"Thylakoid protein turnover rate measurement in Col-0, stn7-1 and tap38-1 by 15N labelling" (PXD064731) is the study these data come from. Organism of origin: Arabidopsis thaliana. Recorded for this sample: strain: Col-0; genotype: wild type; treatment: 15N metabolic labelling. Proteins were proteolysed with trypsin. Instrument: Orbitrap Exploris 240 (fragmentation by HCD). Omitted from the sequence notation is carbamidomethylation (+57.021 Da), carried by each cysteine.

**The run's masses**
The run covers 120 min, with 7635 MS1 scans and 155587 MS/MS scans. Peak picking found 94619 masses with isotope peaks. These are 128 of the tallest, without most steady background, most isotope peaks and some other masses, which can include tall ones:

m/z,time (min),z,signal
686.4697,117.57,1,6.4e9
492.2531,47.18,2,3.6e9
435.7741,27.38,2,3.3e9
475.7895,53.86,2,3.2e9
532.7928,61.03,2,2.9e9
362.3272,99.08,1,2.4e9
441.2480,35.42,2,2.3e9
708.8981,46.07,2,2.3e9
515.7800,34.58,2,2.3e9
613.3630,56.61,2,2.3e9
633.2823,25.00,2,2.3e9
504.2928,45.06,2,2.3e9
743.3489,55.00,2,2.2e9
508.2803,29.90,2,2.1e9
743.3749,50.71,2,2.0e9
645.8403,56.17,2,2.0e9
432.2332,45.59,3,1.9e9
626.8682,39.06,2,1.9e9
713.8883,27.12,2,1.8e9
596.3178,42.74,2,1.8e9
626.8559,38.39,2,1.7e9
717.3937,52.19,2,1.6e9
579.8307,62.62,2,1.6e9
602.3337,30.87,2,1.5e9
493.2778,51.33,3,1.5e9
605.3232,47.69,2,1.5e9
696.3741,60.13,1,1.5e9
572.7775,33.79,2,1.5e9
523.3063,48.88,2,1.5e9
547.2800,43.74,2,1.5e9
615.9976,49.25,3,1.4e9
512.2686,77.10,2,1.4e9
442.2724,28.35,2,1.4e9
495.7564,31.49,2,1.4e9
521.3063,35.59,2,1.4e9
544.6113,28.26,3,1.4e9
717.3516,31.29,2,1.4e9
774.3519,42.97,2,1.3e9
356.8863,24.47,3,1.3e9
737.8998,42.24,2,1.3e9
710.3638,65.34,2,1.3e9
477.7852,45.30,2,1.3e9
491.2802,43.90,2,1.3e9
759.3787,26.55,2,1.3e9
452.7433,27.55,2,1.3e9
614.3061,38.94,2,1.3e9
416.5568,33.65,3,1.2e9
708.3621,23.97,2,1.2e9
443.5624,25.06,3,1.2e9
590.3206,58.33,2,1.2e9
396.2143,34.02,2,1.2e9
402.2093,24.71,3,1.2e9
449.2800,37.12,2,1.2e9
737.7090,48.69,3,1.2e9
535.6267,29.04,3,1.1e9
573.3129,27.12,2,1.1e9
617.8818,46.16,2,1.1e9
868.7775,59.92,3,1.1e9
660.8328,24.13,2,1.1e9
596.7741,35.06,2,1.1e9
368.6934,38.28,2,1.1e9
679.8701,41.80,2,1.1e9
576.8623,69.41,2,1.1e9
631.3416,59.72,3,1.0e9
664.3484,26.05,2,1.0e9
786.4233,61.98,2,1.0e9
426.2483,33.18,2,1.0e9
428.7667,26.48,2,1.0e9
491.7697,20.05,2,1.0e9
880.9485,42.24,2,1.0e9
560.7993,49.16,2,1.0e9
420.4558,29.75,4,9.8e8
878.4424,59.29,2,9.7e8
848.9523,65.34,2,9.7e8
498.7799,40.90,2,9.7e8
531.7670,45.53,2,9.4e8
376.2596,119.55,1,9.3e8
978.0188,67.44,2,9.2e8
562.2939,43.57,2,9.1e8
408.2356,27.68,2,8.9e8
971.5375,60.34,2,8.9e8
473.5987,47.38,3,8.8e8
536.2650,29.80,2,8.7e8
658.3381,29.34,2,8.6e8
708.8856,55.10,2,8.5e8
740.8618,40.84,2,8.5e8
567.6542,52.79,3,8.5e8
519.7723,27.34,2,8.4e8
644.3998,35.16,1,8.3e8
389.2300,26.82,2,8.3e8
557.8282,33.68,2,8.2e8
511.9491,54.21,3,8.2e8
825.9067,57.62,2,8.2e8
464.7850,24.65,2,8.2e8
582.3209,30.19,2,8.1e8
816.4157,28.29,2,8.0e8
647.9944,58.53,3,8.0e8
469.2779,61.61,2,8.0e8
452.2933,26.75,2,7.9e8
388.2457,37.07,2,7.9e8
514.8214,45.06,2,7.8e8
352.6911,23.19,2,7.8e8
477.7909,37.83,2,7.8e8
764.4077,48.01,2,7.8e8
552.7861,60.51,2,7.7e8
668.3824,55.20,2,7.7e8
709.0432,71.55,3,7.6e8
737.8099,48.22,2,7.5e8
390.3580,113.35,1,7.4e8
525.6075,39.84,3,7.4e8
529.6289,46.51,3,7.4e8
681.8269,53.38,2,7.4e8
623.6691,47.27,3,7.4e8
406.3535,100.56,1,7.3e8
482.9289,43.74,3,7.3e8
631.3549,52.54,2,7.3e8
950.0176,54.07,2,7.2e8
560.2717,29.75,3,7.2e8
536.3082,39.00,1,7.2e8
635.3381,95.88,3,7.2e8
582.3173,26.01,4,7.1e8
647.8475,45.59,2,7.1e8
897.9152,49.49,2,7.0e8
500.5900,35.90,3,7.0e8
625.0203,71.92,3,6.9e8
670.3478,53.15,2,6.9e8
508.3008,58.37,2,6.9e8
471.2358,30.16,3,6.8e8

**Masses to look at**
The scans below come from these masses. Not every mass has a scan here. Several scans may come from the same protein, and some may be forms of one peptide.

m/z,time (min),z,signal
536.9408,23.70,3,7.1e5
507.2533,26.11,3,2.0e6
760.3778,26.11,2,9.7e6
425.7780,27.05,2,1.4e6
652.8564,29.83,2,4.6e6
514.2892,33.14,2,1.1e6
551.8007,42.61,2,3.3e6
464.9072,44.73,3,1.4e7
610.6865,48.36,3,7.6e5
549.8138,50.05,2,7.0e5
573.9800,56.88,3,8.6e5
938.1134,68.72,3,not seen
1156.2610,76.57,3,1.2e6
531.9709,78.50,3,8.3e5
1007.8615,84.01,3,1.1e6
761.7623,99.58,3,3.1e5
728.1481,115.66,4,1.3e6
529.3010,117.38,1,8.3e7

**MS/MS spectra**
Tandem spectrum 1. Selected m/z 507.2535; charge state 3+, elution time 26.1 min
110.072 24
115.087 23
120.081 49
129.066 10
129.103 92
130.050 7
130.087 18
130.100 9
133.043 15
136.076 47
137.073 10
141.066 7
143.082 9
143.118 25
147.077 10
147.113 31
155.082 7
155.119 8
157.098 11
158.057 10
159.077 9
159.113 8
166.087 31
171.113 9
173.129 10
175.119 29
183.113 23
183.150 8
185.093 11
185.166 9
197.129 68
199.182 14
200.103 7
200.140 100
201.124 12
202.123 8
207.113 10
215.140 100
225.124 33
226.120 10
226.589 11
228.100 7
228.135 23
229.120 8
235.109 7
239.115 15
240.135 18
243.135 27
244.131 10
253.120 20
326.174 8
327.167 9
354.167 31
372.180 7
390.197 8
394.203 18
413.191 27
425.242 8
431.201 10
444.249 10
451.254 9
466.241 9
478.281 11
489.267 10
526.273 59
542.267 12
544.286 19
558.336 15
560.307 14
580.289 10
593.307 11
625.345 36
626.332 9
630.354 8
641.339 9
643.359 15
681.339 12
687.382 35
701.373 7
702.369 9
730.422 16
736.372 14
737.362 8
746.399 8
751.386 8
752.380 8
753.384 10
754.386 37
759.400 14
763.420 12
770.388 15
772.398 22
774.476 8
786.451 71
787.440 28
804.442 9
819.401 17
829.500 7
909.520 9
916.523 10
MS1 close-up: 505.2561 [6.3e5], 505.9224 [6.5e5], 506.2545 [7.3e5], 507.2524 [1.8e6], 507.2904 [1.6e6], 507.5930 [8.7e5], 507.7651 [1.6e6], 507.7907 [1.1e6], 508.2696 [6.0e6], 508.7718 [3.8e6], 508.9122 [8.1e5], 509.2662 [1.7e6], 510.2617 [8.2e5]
Candidate: VSGTVLEGGCAVDKQ
Confidence: fairly high
Other contenders: none in contention
Explained peaks:
  129.066 y1-H2O
  130.050 y1-NH3
  133.043 C(cam) immonium
  147.077 y1
  159.113 a2
  226.120 b3-H2O
  244.131 b3
  327.167 b4-H2O
  390.197 y3
  444.249 b5
  489.267 y4
  560.307 y5

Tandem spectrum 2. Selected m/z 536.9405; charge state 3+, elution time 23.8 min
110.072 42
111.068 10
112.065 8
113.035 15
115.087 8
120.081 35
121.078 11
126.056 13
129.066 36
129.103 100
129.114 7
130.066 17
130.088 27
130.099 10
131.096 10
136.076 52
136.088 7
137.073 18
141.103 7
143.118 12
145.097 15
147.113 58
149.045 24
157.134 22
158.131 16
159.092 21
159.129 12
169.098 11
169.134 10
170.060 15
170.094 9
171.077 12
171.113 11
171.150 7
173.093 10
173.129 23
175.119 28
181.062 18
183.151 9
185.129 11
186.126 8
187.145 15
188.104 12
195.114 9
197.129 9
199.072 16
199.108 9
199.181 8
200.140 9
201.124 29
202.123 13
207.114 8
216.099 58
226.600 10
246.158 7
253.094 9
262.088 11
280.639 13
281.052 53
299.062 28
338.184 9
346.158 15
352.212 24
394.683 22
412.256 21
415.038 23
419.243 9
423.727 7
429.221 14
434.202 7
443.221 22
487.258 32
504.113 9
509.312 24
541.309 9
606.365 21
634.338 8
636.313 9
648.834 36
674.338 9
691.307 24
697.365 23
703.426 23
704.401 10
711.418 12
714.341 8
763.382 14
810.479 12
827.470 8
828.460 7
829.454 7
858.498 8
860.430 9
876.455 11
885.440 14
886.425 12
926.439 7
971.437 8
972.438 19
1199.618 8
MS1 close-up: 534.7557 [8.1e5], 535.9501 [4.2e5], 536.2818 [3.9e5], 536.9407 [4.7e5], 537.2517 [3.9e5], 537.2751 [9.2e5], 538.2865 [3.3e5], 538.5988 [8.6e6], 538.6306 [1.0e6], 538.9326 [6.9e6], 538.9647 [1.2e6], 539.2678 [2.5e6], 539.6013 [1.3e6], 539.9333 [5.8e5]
Candidate: TNPPPHMMPPPPPAK
Confidence: high
Other contenders: none in contention
Explained peaks:
  110.072 H immonium
  129.103 y1-H2O
  130.088 y1-NH3
  147.113 y1
  188.104 a2
  199.072 b2-NH3
  200.140 y2-H2O
  201.124 y2-NH3
  216.099 b2
  352.212 y7++
  412.256 y4
  509.312 y5
  606.365 y6
  648.834 y12++
  691.307 PPPHMM internal
  697.365 y13++
  703.426 y7
  1199.618 y11

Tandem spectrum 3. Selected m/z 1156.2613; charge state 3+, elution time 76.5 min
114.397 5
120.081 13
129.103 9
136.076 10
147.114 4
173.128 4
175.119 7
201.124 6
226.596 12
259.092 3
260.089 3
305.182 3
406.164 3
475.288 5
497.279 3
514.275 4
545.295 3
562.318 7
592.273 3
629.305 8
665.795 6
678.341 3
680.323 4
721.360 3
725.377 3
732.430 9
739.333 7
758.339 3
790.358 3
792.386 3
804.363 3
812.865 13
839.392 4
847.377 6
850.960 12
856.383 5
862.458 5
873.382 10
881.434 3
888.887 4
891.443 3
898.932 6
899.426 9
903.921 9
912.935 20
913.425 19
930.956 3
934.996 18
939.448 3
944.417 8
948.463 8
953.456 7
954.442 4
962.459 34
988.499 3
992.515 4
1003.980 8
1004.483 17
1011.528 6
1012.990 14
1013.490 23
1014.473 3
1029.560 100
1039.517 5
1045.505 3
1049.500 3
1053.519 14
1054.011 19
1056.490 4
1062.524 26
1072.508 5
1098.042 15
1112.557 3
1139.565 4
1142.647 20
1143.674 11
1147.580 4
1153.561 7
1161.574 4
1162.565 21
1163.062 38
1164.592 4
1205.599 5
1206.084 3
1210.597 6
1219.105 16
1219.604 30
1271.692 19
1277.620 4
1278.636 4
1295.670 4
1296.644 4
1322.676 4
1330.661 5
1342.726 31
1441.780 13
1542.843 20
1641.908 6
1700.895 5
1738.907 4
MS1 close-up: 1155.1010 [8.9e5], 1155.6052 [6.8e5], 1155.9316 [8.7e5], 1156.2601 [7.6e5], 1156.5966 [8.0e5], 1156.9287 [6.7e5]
Candidate: AMGTKDVRVDEEFFSLVTVAEIPAEGLSGLGTK
Confidence: fairly high
Other contenders: none in contention
Explained peaks:
  120.081 F immonium
  129.103 y1-H2O
  147.114 y1
  201.124 y4-NH3++
  259.092 EE internal
  305.182 y3
  406.164 EEF internal
  475.288 y5
  545.295 y6-NH3
  562.318 y6
  732.430 y8
  913.425 b16++
  1004.483 b18-H2O++
  1011.528 y11-H2O
  1013.490 b18++
  1029.560 y11
  1054.011 b19-H2O++
  1142.647 y12
  1163.062 b21++
  1210.597 b22-H2O++
  1219.604 b22++
  1271.692 y13
  1295.670 y25-H2O++
  1342.726 y14
  1441.780 y15
  1542.843 y16
  1641.908 y17

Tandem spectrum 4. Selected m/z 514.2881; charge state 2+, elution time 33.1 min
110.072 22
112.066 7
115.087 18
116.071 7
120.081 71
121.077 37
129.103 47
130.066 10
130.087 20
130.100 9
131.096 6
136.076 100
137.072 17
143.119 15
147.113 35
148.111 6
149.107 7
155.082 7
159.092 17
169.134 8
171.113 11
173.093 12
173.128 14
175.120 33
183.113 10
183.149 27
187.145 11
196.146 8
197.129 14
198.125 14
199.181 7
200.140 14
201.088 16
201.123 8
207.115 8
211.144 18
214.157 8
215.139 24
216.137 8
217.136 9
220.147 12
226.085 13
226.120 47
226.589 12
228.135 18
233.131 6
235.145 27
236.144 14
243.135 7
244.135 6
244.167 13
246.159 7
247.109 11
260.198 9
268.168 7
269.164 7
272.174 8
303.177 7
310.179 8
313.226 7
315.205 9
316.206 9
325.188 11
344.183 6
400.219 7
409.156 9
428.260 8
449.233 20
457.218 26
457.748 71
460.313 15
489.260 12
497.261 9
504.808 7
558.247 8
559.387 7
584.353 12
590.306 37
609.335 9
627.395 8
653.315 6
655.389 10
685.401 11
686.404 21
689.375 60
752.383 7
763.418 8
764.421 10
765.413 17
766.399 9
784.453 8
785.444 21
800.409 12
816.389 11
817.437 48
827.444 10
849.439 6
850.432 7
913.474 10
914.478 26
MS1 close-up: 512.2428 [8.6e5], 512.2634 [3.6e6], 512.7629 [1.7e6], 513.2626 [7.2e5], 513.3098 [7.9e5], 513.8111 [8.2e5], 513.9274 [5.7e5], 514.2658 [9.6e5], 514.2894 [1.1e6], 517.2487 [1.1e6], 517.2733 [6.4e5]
Candidate: LPQVTWQR
Confidence: high
Other contenders: none in contention
Explained peaks:
  159.092 W immonium
  175.120 y1
  183.149 a2
  211.144 b2
  303.177 y2
  325.188 PQV internal
  400.219 y6-H2O++
  449.233 y7-NH3++
  457.748 y7++
  489.260 y3
  590.306 y4
  689.375 y5
  800.409 y6-NH3
  817.437 y6
  914.478 y7

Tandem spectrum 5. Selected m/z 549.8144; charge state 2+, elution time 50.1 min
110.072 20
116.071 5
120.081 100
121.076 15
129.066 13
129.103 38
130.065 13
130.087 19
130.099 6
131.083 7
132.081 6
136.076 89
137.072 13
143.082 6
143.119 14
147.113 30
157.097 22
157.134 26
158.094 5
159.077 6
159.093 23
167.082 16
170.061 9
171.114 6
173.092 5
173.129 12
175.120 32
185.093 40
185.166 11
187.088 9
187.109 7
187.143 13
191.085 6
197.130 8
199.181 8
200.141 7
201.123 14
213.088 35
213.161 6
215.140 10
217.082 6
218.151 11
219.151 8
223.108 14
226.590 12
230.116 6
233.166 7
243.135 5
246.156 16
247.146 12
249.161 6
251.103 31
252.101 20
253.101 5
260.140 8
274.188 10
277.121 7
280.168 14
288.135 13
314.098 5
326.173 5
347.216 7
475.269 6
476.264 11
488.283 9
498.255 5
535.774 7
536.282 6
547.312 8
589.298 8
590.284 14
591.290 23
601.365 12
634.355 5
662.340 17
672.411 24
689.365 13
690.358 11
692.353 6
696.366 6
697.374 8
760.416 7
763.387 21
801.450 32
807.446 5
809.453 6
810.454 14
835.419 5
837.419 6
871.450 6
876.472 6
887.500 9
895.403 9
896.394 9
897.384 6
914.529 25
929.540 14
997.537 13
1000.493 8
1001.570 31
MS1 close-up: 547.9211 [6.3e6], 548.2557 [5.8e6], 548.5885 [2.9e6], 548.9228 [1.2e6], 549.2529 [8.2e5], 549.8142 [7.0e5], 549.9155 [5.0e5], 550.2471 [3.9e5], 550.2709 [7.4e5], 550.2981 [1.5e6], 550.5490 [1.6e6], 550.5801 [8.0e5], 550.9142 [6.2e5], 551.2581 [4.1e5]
Candidate: PSIEAILEAR
Confidence: high
Other contenders: none in contention
Explained peaks:
  157.097 a2
  158.094 y1-NH3
  167.082 b2-H2O
  175.120 y1
  185.093 b2
  246.156 y2
  280.168 b3-H2O
  488.283 y4
  498.255 b5
  601.365 y5
  672.411 y6
  801.450 y7
  914.529 y8
  1001.570 y9

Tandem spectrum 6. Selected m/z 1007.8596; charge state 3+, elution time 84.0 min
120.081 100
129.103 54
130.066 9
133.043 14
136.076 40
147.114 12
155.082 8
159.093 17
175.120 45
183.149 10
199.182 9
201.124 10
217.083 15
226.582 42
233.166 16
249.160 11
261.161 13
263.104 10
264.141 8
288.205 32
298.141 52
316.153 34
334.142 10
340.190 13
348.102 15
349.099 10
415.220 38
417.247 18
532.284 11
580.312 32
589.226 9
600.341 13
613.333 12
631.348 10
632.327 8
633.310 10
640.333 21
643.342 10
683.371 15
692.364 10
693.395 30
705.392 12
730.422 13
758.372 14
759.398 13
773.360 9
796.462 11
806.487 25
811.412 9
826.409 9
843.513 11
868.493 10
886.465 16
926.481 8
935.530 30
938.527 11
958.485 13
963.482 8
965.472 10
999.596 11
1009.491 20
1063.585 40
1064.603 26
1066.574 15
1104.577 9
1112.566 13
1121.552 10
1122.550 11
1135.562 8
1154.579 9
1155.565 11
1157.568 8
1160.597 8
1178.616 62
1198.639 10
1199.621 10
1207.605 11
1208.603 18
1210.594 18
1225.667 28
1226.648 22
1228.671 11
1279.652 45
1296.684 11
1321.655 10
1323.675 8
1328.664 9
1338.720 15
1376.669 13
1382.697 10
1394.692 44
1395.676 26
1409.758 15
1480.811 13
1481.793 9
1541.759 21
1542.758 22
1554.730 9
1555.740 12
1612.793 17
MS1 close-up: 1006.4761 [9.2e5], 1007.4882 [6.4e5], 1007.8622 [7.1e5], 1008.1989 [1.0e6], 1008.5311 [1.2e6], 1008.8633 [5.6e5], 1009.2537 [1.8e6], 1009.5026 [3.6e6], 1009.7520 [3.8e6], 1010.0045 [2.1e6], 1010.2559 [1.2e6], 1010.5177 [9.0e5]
Candidate: DSLVQSGAKPELIAAFDTN[Deamidated]GAELLYEIR
Confidence: high
Other contenders: none in contention
Explained peaks:
  120.081 F immonium
  136.076 Y immonium
  175.120 y1
  201.124 SL internal
  217.083 DT internal
  263.104 FD internal
  288.205 y2
  298.141 b3-H2O
  316.153 b3
  334.142 AFD internal
  340.190 PEL internal
  415.220 b4
  417.247 y3
  532.284 y9++
  580.312 y4
  613.333 b12++
  640.333 y11++
  693.395 y5
  705.392 b14++
  758.372 b8
  806.487 y6
  886.465 b9
  935.530 y7
  1063.585 y9
  1112.566 b11
  1160.597 y10-H2O
  1178.616 y10
  1208.603 b12-NH3
  1225.667 b12
  1279.652 y11
  1338.720 b13
  1376.669 y12-H2O
  1394.692 y12
  1409.758 b14
  1480.811 b15
  1541.759 y13
  1542.758 y13 M+1
  1612.793 y14

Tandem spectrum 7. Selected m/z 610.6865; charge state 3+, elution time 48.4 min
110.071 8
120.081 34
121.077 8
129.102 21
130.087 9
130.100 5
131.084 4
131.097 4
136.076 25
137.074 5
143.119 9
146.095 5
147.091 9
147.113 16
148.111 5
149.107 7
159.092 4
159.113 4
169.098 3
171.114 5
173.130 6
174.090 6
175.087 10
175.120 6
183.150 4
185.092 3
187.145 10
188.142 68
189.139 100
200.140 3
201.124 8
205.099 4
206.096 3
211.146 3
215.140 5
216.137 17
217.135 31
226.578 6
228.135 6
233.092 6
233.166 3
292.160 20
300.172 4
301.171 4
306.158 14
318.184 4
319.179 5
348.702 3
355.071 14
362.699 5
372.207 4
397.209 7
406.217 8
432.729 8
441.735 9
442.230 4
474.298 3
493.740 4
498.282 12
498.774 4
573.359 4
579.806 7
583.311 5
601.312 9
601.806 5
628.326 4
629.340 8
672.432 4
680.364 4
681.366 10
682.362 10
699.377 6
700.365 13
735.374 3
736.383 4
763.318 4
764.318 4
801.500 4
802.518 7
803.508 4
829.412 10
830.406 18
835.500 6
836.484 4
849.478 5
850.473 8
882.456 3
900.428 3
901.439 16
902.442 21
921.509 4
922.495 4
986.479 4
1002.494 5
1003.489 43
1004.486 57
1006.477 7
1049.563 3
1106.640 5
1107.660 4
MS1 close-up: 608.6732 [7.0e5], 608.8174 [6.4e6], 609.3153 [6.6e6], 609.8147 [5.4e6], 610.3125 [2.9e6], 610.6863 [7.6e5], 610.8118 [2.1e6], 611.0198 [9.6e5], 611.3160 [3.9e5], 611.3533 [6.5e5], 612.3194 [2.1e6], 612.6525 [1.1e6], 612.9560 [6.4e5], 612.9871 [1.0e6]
Candidate: GRPYHISALYVVDLVK
Confidence: high
Other contenders: none in contention
Explained peaks:
  110.071 H immonium
  129.102 y1-H2O
  130.087 y1-NH3
  136.076 Y immonium
  147.091 b3-H2O++
  147.113 y1
  306.158 b5++
  362.699 b6++
  397.209 b7-H2O++
  406.217 b7++
  432.729 b8-H2O++
  441.735 b8++
  474.298 y4
  498.282 b9++
  573.359 y5
  579.806 b10++
  629.340 b11++
  672.432 y6
  736.383 b13++
  835.500 y7
  882.456 b8
  1106.640 y10

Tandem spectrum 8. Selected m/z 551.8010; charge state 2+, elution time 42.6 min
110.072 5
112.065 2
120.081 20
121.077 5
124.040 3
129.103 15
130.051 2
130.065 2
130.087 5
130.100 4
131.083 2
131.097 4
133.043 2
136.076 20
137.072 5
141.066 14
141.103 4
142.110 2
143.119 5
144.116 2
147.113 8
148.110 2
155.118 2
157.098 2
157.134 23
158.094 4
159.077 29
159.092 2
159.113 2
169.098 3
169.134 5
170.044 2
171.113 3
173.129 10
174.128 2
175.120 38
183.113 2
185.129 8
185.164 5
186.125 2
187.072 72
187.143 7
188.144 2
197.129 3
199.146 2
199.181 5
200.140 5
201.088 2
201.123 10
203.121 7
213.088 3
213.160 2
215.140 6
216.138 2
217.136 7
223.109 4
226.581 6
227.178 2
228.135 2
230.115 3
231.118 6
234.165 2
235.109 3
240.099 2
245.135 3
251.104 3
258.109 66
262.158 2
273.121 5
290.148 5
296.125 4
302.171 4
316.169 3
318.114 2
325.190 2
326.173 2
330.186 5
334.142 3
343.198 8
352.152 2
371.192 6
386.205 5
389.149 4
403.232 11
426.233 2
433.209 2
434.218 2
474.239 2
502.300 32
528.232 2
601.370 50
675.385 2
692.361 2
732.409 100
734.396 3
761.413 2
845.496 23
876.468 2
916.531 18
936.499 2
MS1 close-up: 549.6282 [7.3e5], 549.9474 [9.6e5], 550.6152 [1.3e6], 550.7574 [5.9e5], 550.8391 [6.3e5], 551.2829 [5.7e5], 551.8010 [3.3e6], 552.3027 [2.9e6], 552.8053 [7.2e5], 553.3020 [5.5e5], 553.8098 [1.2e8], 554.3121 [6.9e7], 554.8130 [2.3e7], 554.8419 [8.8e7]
Candidate: GEAIMVVIDR
Confidence: high
Other contenders: none in contention
Explained peaks:
  157.134 AI-CO internal
  158.094 y1-NH3
  159.077 a2
  175.120 y1
  185.129 AI internal
  185.164 VI-CO internal
  187.072 b2
  199.146 VV internal
  201.088 EA internal
  203.121 MV-CO internal
  213.160 VI internal
  217.136 IM-CO internal
  230.115 a3
  231.118 MV internal
  240.099 b3-H2O
  245.135 IM internal
  258.109 b3
  273.121 y2-NH3
  290.148 y2
  316.169 AIM internal
  330.186 MVV internal
  343.198 a4
  371.192 b4
  386.205 y3-NH3
  403.232 y3
  502.300 y4
  601.370 y5
  732.409 y6
  845.496 y7
  916.531 y8

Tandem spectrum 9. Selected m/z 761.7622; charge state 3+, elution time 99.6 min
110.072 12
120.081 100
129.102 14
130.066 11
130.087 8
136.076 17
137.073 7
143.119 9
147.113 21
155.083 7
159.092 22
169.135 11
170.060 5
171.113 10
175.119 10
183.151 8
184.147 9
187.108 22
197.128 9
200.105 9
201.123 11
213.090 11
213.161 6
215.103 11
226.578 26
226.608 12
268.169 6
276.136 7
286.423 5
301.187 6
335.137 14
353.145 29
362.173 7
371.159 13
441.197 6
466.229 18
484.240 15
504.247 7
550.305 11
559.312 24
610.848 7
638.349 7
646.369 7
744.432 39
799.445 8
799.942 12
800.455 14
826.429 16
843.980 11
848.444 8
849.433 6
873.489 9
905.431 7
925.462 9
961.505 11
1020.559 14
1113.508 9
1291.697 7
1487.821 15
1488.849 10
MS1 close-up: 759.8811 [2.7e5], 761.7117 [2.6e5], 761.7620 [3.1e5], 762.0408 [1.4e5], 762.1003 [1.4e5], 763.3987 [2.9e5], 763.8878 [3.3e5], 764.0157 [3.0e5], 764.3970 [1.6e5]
Candidate: [Gln->pyro-Glu]-QASTLLAQPVASLFHFSLTLR
Confidence: fairly high
Other contenders: none in contention
Explained peaks:
  110.072 H immonium
  120.081 F immonium
  143.119 VA-CO internal
  155.083 a2
  169.135 PV-CO internal
  171.113 VA internal
  175.119 y1
  197.128 PV internal
  200.105 AQ internal
  201.123 SL internal
  268.169 PVA internal
  353.145 b4-H2O
  371.159 b4
  466.229 b5-H2O
  484.240 b5
  610.848 y10++
  646.369 y11++
  744.432 y13++
  799.445 y14-H2O++
  799.942 y14-NH3++
  843.980 y15++
  873.489 y7
  1020.559 y8
  1291.697 y11
  1487.821 y13

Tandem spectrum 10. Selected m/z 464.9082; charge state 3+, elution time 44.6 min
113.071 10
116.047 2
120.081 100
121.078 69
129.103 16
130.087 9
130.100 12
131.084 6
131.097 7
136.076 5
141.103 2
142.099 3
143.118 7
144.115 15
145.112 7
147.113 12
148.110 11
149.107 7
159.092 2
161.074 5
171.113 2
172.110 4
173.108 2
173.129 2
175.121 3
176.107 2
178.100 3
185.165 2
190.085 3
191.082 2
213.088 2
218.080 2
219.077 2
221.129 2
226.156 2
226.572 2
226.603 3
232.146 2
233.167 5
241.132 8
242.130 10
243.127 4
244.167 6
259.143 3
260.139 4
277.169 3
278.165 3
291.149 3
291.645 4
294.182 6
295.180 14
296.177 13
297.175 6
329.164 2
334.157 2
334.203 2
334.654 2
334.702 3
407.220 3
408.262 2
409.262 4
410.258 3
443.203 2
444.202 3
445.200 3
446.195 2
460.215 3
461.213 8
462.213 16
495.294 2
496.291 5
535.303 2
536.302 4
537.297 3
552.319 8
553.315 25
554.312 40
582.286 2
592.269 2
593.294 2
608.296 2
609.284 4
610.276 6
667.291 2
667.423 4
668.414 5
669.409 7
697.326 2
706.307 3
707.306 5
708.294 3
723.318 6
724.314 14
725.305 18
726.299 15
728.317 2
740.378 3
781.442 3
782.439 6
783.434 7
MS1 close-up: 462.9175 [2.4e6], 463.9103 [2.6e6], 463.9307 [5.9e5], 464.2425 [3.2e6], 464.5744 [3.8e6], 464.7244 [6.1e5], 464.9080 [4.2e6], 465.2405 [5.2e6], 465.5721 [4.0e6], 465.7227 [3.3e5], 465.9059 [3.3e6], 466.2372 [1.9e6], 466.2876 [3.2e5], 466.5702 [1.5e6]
Candidate: AVIRDIDFGACR
Confidence: fairly high
Other contenders: none in contention
Explained peaks:
  120.081 F immonium
  143.118 a2
  171.113 b2
  175.121 y1
  278.165 b5++
  334.702 b6++
  445.200 y4-H2O
  610.276 y5
  668.414 b6
  725.305 y6
  783.434 b7

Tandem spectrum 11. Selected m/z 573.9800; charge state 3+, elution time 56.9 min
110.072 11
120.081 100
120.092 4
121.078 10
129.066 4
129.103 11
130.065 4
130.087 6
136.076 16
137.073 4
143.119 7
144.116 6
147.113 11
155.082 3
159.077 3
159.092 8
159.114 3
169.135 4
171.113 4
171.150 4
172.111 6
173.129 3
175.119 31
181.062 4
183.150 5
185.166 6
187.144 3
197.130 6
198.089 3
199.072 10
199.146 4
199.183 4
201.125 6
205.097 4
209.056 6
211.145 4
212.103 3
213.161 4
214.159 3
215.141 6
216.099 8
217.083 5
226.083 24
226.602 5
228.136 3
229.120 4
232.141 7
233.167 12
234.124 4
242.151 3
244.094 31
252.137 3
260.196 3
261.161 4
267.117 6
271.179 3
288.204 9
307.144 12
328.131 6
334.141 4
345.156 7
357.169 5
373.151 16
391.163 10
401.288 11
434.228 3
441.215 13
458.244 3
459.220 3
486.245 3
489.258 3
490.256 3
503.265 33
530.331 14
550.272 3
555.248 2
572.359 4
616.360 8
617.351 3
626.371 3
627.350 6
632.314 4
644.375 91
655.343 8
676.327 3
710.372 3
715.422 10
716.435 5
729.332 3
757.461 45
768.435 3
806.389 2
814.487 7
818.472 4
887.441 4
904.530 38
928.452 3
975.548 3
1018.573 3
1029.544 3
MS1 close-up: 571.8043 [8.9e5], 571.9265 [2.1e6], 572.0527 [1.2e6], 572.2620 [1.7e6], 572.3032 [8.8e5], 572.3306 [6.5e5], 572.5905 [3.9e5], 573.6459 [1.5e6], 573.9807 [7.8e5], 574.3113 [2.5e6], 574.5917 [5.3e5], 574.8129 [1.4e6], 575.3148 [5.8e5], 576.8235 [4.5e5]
Candidate: FGEVAGASSVVVLPVCK via the M+1 peak
Confidence: high
Other contenders: none in contention
Explained peaks:
  120.081 F immonium
  129.103 y1-H2O
  130.087 y1-NH3
  147.113 y1
  198.089 GAS-H2O internal
  205.097 b2
  216.099 GAS internal
  228.136 VAG internal
  252.137 y4++
  307.144 y2
  334.141 b3
  486.245 y4-NH3
  503.265 y4
  616.360 y5
  632.314 b7
  715.422 y6
  814.487 y7
  887.441 b10-H2O

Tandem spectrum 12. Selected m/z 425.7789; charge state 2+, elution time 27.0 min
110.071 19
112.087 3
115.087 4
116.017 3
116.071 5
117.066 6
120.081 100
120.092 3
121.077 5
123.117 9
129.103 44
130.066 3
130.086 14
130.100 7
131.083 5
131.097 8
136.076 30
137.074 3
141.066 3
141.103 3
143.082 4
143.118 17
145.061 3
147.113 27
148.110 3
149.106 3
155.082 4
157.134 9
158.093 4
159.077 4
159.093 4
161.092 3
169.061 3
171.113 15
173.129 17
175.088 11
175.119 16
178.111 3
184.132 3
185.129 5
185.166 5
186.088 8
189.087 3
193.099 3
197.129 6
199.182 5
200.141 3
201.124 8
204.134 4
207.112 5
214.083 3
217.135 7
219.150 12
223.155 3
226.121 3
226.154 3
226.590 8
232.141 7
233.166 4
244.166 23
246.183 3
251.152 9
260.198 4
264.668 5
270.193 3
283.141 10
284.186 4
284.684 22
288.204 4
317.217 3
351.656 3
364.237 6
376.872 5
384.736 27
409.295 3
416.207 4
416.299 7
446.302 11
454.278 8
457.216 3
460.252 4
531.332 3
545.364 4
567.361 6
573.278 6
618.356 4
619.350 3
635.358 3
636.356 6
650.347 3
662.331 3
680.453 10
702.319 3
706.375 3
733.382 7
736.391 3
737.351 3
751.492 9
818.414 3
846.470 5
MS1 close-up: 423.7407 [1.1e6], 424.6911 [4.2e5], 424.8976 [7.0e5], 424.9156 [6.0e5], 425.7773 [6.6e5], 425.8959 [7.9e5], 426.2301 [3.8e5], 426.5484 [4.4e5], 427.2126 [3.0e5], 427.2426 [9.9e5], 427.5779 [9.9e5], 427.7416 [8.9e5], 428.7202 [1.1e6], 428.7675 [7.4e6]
Candidate: VALLHLGK
Confidence: high
Other contenders: none in contention
Explained peaks:
  110.071 H immonium
  129.103 y1-H2O
  130.086 y1-NH3
  143.118 a2
  147.113 y1
  171.113 b2
  204.134 y2
  284.186 y5++
  317.217 y3
  454.278 y4
  567.361 y5
  680.453 y6
  751.492 y7

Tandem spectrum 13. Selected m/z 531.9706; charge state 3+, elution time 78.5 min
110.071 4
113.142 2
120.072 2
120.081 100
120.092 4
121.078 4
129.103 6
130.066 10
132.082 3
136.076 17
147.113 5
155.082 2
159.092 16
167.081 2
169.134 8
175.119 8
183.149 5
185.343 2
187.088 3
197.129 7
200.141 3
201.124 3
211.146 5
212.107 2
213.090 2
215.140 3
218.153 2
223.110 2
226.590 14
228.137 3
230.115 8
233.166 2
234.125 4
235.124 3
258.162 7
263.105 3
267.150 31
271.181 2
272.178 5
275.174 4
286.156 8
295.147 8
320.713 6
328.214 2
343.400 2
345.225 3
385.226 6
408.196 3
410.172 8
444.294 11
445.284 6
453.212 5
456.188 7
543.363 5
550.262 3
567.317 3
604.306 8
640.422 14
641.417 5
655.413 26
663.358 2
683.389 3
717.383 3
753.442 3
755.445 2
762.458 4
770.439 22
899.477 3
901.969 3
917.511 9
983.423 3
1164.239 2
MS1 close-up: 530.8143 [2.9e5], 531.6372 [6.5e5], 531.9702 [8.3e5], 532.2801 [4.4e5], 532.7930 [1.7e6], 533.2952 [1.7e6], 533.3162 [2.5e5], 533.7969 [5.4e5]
Candidate: WVVLPGWDPVVAVR via the M+1 peak
Confidence: high
Other contenders: none in contention
Explained peaks:
  159.092 W immonium
  175.119 y1
  258.162 a2
  286.156 b2
  320.713 y6++
  345.225 y3
  385.226 b3
  444.294 y4
  543.363 y5
  640.422 y6
  755.445 y7

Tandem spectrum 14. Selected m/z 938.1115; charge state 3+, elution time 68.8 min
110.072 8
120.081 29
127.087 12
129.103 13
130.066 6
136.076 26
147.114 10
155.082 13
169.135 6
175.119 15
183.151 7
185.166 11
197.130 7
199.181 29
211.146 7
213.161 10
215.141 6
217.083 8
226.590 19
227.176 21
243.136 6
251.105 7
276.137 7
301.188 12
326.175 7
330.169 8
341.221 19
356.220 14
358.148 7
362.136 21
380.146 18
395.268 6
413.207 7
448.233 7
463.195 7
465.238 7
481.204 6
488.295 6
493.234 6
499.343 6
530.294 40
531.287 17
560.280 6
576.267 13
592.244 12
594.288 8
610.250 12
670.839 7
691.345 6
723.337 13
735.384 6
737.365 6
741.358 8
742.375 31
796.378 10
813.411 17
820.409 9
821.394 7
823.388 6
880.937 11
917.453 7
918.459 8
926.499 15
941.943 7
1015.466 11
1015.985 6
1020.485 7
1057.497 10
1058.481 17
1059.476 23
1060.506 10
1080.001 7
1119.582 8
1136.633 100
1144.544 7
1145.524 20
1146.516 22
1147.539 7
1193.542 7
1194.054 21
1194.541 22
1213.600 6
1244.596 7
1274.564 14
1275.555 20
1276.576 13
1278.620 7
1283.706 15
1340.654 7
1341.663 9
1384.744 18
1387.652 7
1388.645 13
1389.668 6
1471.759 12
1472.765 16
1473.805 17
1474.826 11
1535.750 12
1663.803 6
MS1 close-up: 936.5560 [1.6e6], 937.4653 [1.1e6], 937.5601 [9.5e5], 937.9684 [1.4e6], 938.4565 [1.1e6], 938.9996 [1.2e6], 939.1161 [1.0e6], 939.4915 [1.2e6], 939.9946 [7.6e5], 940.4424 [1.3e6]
Candidate: LLEAPMEFESGGEFGVVEAEKDWSR
Confidence: fairly high
Other contenders: none in contention
Explained peaks:
  120.081 F immonium
  175.119 y1
  199.181 a2
  227.176 b2
  356.220 b3
  448.233 y3
  560.280 y9++
  796.378 y14-NH3++
  820.409 y6
  1020.485 y8
  1060.506 b9
  1147.539 b10
  1193.542 y21++
Further peaks fit a co-eluting peptide: YSEITFPILAPDPATNK/2 at m/z 939.00, with y1 147.114, b2 251.105, b3 380.146, b4 493.234, y5 530.294, y7 742.375, y8 813.411, y9 926.499, y11 1136.633, y12 1283.706

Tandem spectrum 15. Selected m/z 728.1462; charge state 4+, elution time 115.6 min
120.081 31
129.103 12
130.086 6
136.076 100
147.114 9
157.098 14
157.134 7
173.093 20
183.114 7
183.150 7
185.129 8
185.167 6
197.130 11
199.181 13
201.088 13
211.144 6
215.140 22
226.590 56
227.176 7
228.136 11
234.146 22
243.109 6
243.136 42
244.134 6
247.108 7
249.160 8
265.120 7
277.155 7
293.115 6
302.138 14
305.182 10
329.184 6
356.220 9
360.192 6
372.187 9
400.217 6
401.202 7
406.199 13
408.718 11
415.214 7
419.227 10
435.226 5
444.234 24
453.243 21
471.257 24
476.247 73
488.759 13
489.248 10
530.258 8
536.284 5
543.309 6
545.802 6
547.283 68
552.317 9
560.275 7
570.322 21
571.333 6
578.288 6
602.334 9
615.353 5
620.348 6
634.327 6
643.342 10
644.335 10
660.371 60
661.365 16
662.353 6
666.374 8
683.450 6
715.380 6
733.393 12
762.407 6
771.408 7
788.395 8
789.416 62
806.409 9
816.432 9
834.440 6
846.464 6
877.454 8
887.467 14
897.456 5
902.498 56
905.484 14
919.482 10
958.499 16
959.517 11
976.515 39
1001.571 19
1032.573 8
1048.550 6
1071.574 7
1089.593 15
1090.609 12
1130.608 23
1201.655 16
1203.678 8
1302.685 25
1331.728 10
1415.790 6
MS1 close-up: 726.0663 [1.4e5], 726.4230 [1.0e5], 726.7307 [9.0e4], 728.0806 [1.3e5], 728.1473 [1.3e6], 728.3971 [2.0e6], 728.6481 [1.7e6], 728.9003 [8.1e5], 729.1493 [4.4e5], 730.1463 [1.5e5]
Candidate: VGATAAVYTAAILEYLTAEVLELAGNASK
Confidence: high
Other contenders: none in contention
Explained peaks:
  129.103 a2
  130.086 y1-NH3
  136.076 Y immonium
  147.114 y1
  157.098 b2
  157.134 AI-CO internal
  173.093 AT internal
  185.129 AI internal
  197.130 LT-H2O internal
  199.181 IL-CO internal
  201.088 AE internal
  215.140 LT internal
  227.176 IL internal
  228.136 b3
  234.146 y2
  243.109 AGN internal
  243.136 LE internal
  247.108 YT-H2O internal
  249.160 YL-CO internal
  265.120 YT internal
  277.155 YL internal
  293.115 EY internal
  302.138 TAE internal
  305.182 y3
  329.184 b4
  356.220 ILE internal
  400.217 b5
  401.202 TAEV internal
  406.199 LEY internal
  419.227 y4
  435.226 AVYT internal
  453.243 b6-H2O
  471.257 b6
  476.247 y5
  530.258 y6-NH3
  547.283 y6
  552.317 b7-H2O
  570.322 b7
  643.342 y7-NH3
  660.371 y7
  715.380 b8-H2O
  733.393 b8
  771.408 y8-H2O
  789.416 y8
  816.432 b9-H2O
  834.440 b9
  887.467 b10-H2O
  902.498 y9
  905.484 b10
  958.499 b11-H2O
  976.515 b11
  1001.571 y10
  1071.574 b12-H2O
  1089.593 b12
  1130.608 y11
  1201.655 y12
  1302.685 y13
  1331.728 b14
  1415.790 y14

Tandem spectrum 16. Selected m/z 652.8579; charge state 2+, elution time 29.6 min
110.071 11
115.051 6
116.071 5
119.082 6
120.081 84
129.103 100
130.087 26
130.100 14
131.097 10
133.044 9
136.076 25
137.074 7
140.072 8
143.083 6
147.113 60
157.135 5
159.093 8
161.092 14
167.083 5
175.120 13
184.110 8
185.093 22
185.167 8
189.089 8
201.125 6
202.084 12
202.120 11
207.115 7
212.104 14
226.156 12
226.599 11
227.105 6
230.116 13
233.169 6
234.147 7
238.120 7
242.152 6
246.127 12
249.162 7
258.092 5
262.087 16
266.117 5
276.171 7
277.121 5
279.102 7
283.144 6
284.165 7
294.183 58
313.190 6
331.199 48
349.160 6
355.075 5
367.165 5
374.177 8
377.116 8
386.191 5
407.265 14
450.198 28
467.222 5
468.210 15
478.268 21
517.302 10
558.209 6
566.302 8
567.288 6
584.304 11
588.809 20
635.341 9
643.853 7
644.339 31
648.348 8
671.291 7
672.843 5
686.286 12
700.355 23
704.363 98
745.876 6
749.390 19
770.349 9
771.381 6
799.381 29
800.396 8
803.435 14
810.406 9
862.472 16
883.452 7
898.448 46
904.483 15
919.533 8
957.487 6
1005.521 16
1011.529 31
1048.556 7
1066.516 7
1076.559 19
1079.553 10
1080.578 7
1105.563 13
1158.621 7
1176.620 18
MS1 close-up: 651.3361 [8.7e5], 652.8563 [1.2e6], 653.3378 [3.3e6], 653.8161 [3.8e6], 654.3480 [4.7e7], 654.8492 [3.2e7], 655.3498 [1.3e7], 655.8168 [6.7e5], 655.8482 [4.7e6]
Candidate: KPCANDIVIFK
Confidence: high
Other contenders: none in contention
Explained peaks:
  120.081 F immonium
  129.103 y1-H2O
  130.087 y1-NH3
  133.044 C(cam) immonium
  147.113 y1
  226.156 b2
  276.171 y2-H2O
  294.183 y2
  386.191 b3
  407.265 y3
  588.809 y10++
  643.853 precursor-H2O++
  644.339 precursor-NH3++
  686.286 b6
  771.381 a7
  799.381 b7
  898.448 b8
  919.533 y8
  1011.529 b9
  1079.553 y9
  1176.620 y10
Further peaks fit a co-eluting peptide: QTATTVPEFPSK/2 at m/z 653.34, with b2 230.116, y2 234.147, y3 331.199, y4 478.268, y6 704.363, y7 803.435, y8 904.483, y10 1076.559

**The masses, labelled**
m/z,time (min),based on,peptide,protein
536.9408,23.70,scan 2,TNPPPHMMPPPPPAK,At2g20760
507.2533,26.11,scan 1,VSGTVLEGGCAVDKQ,PLSP1
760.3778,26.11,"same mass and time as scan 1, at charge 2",VSGTVLEGGCAVDKQ,PLSP1
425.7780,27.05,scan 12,VALLHLGK,SAHH1
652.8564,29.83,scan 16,KPCANDIVIFK,PLSP1
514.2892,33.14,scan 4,LPQVTWQR,Non-lysosomal glucosylceramidase (A0A5S9XRL0)
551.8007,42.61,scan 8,GEAIMVVIDR,RAF1.1
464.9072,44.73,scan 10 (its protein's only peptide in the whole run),AVIRDIDFGACR,RNA-directed DNA polymerase (Q9LQH2) (rests on one peptide)
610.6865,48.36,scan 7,GRPYHISALYVVDLVK,UGGT
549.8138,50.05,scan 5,PSIEAILEAR,At5g50100
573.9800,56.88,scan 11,FGEVAGASSVVVLPVCK via the M+1 peak,RAF1.1
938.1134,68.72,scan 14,LLEAPMEFESGGEFGVVEAEKDWSR,RAF1.1
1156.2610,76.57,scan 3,AMGTKDVRVDEEFFSLVTVAEIPAEGLSGLGTK,MIK19.16
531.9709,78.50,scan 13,WVVLPGWDPVVAVR via the M+1 peak,RAF1.1
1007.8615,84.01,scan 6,DSLVQSGAKPELIAAFDTN[Deamidated]GAELLYEIR,RAF1.1
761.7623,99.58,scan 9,[Gln->pyro-Glu]-QASTLLAQPVASLFHFSLTLR,UGGT
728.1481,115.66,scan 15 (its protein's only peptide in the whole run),VGATAAVYTAAILEYLTAEVLELAGNASK,At1g52740 (rests on one peptide)
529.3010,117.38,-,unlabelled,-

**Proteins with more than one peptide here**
- Scans 1 and 16: 2 peptides of Chloroplast processing peptidase (PLSP1, Q8H0W1). These scans cover residues 164-174 and 277-291 of its 291 residues.
- Scans 6, 8, 11, 13 and 14: 5 peptides of Rubisco accumulation factor 1.1, chloroplastic (RAF1.1, Q9LKR8). These scans cover residues 130-157, 280-296, 304-342 and 362-371 of its 434 residues.
- Scans 7 and 9: 2 peptides of UDP-glucose:glycoprotein glucosyltransferase (UGGT, Q0WL80). These scans cover residues 92-112 and 1454-1469 of its 1613 residues.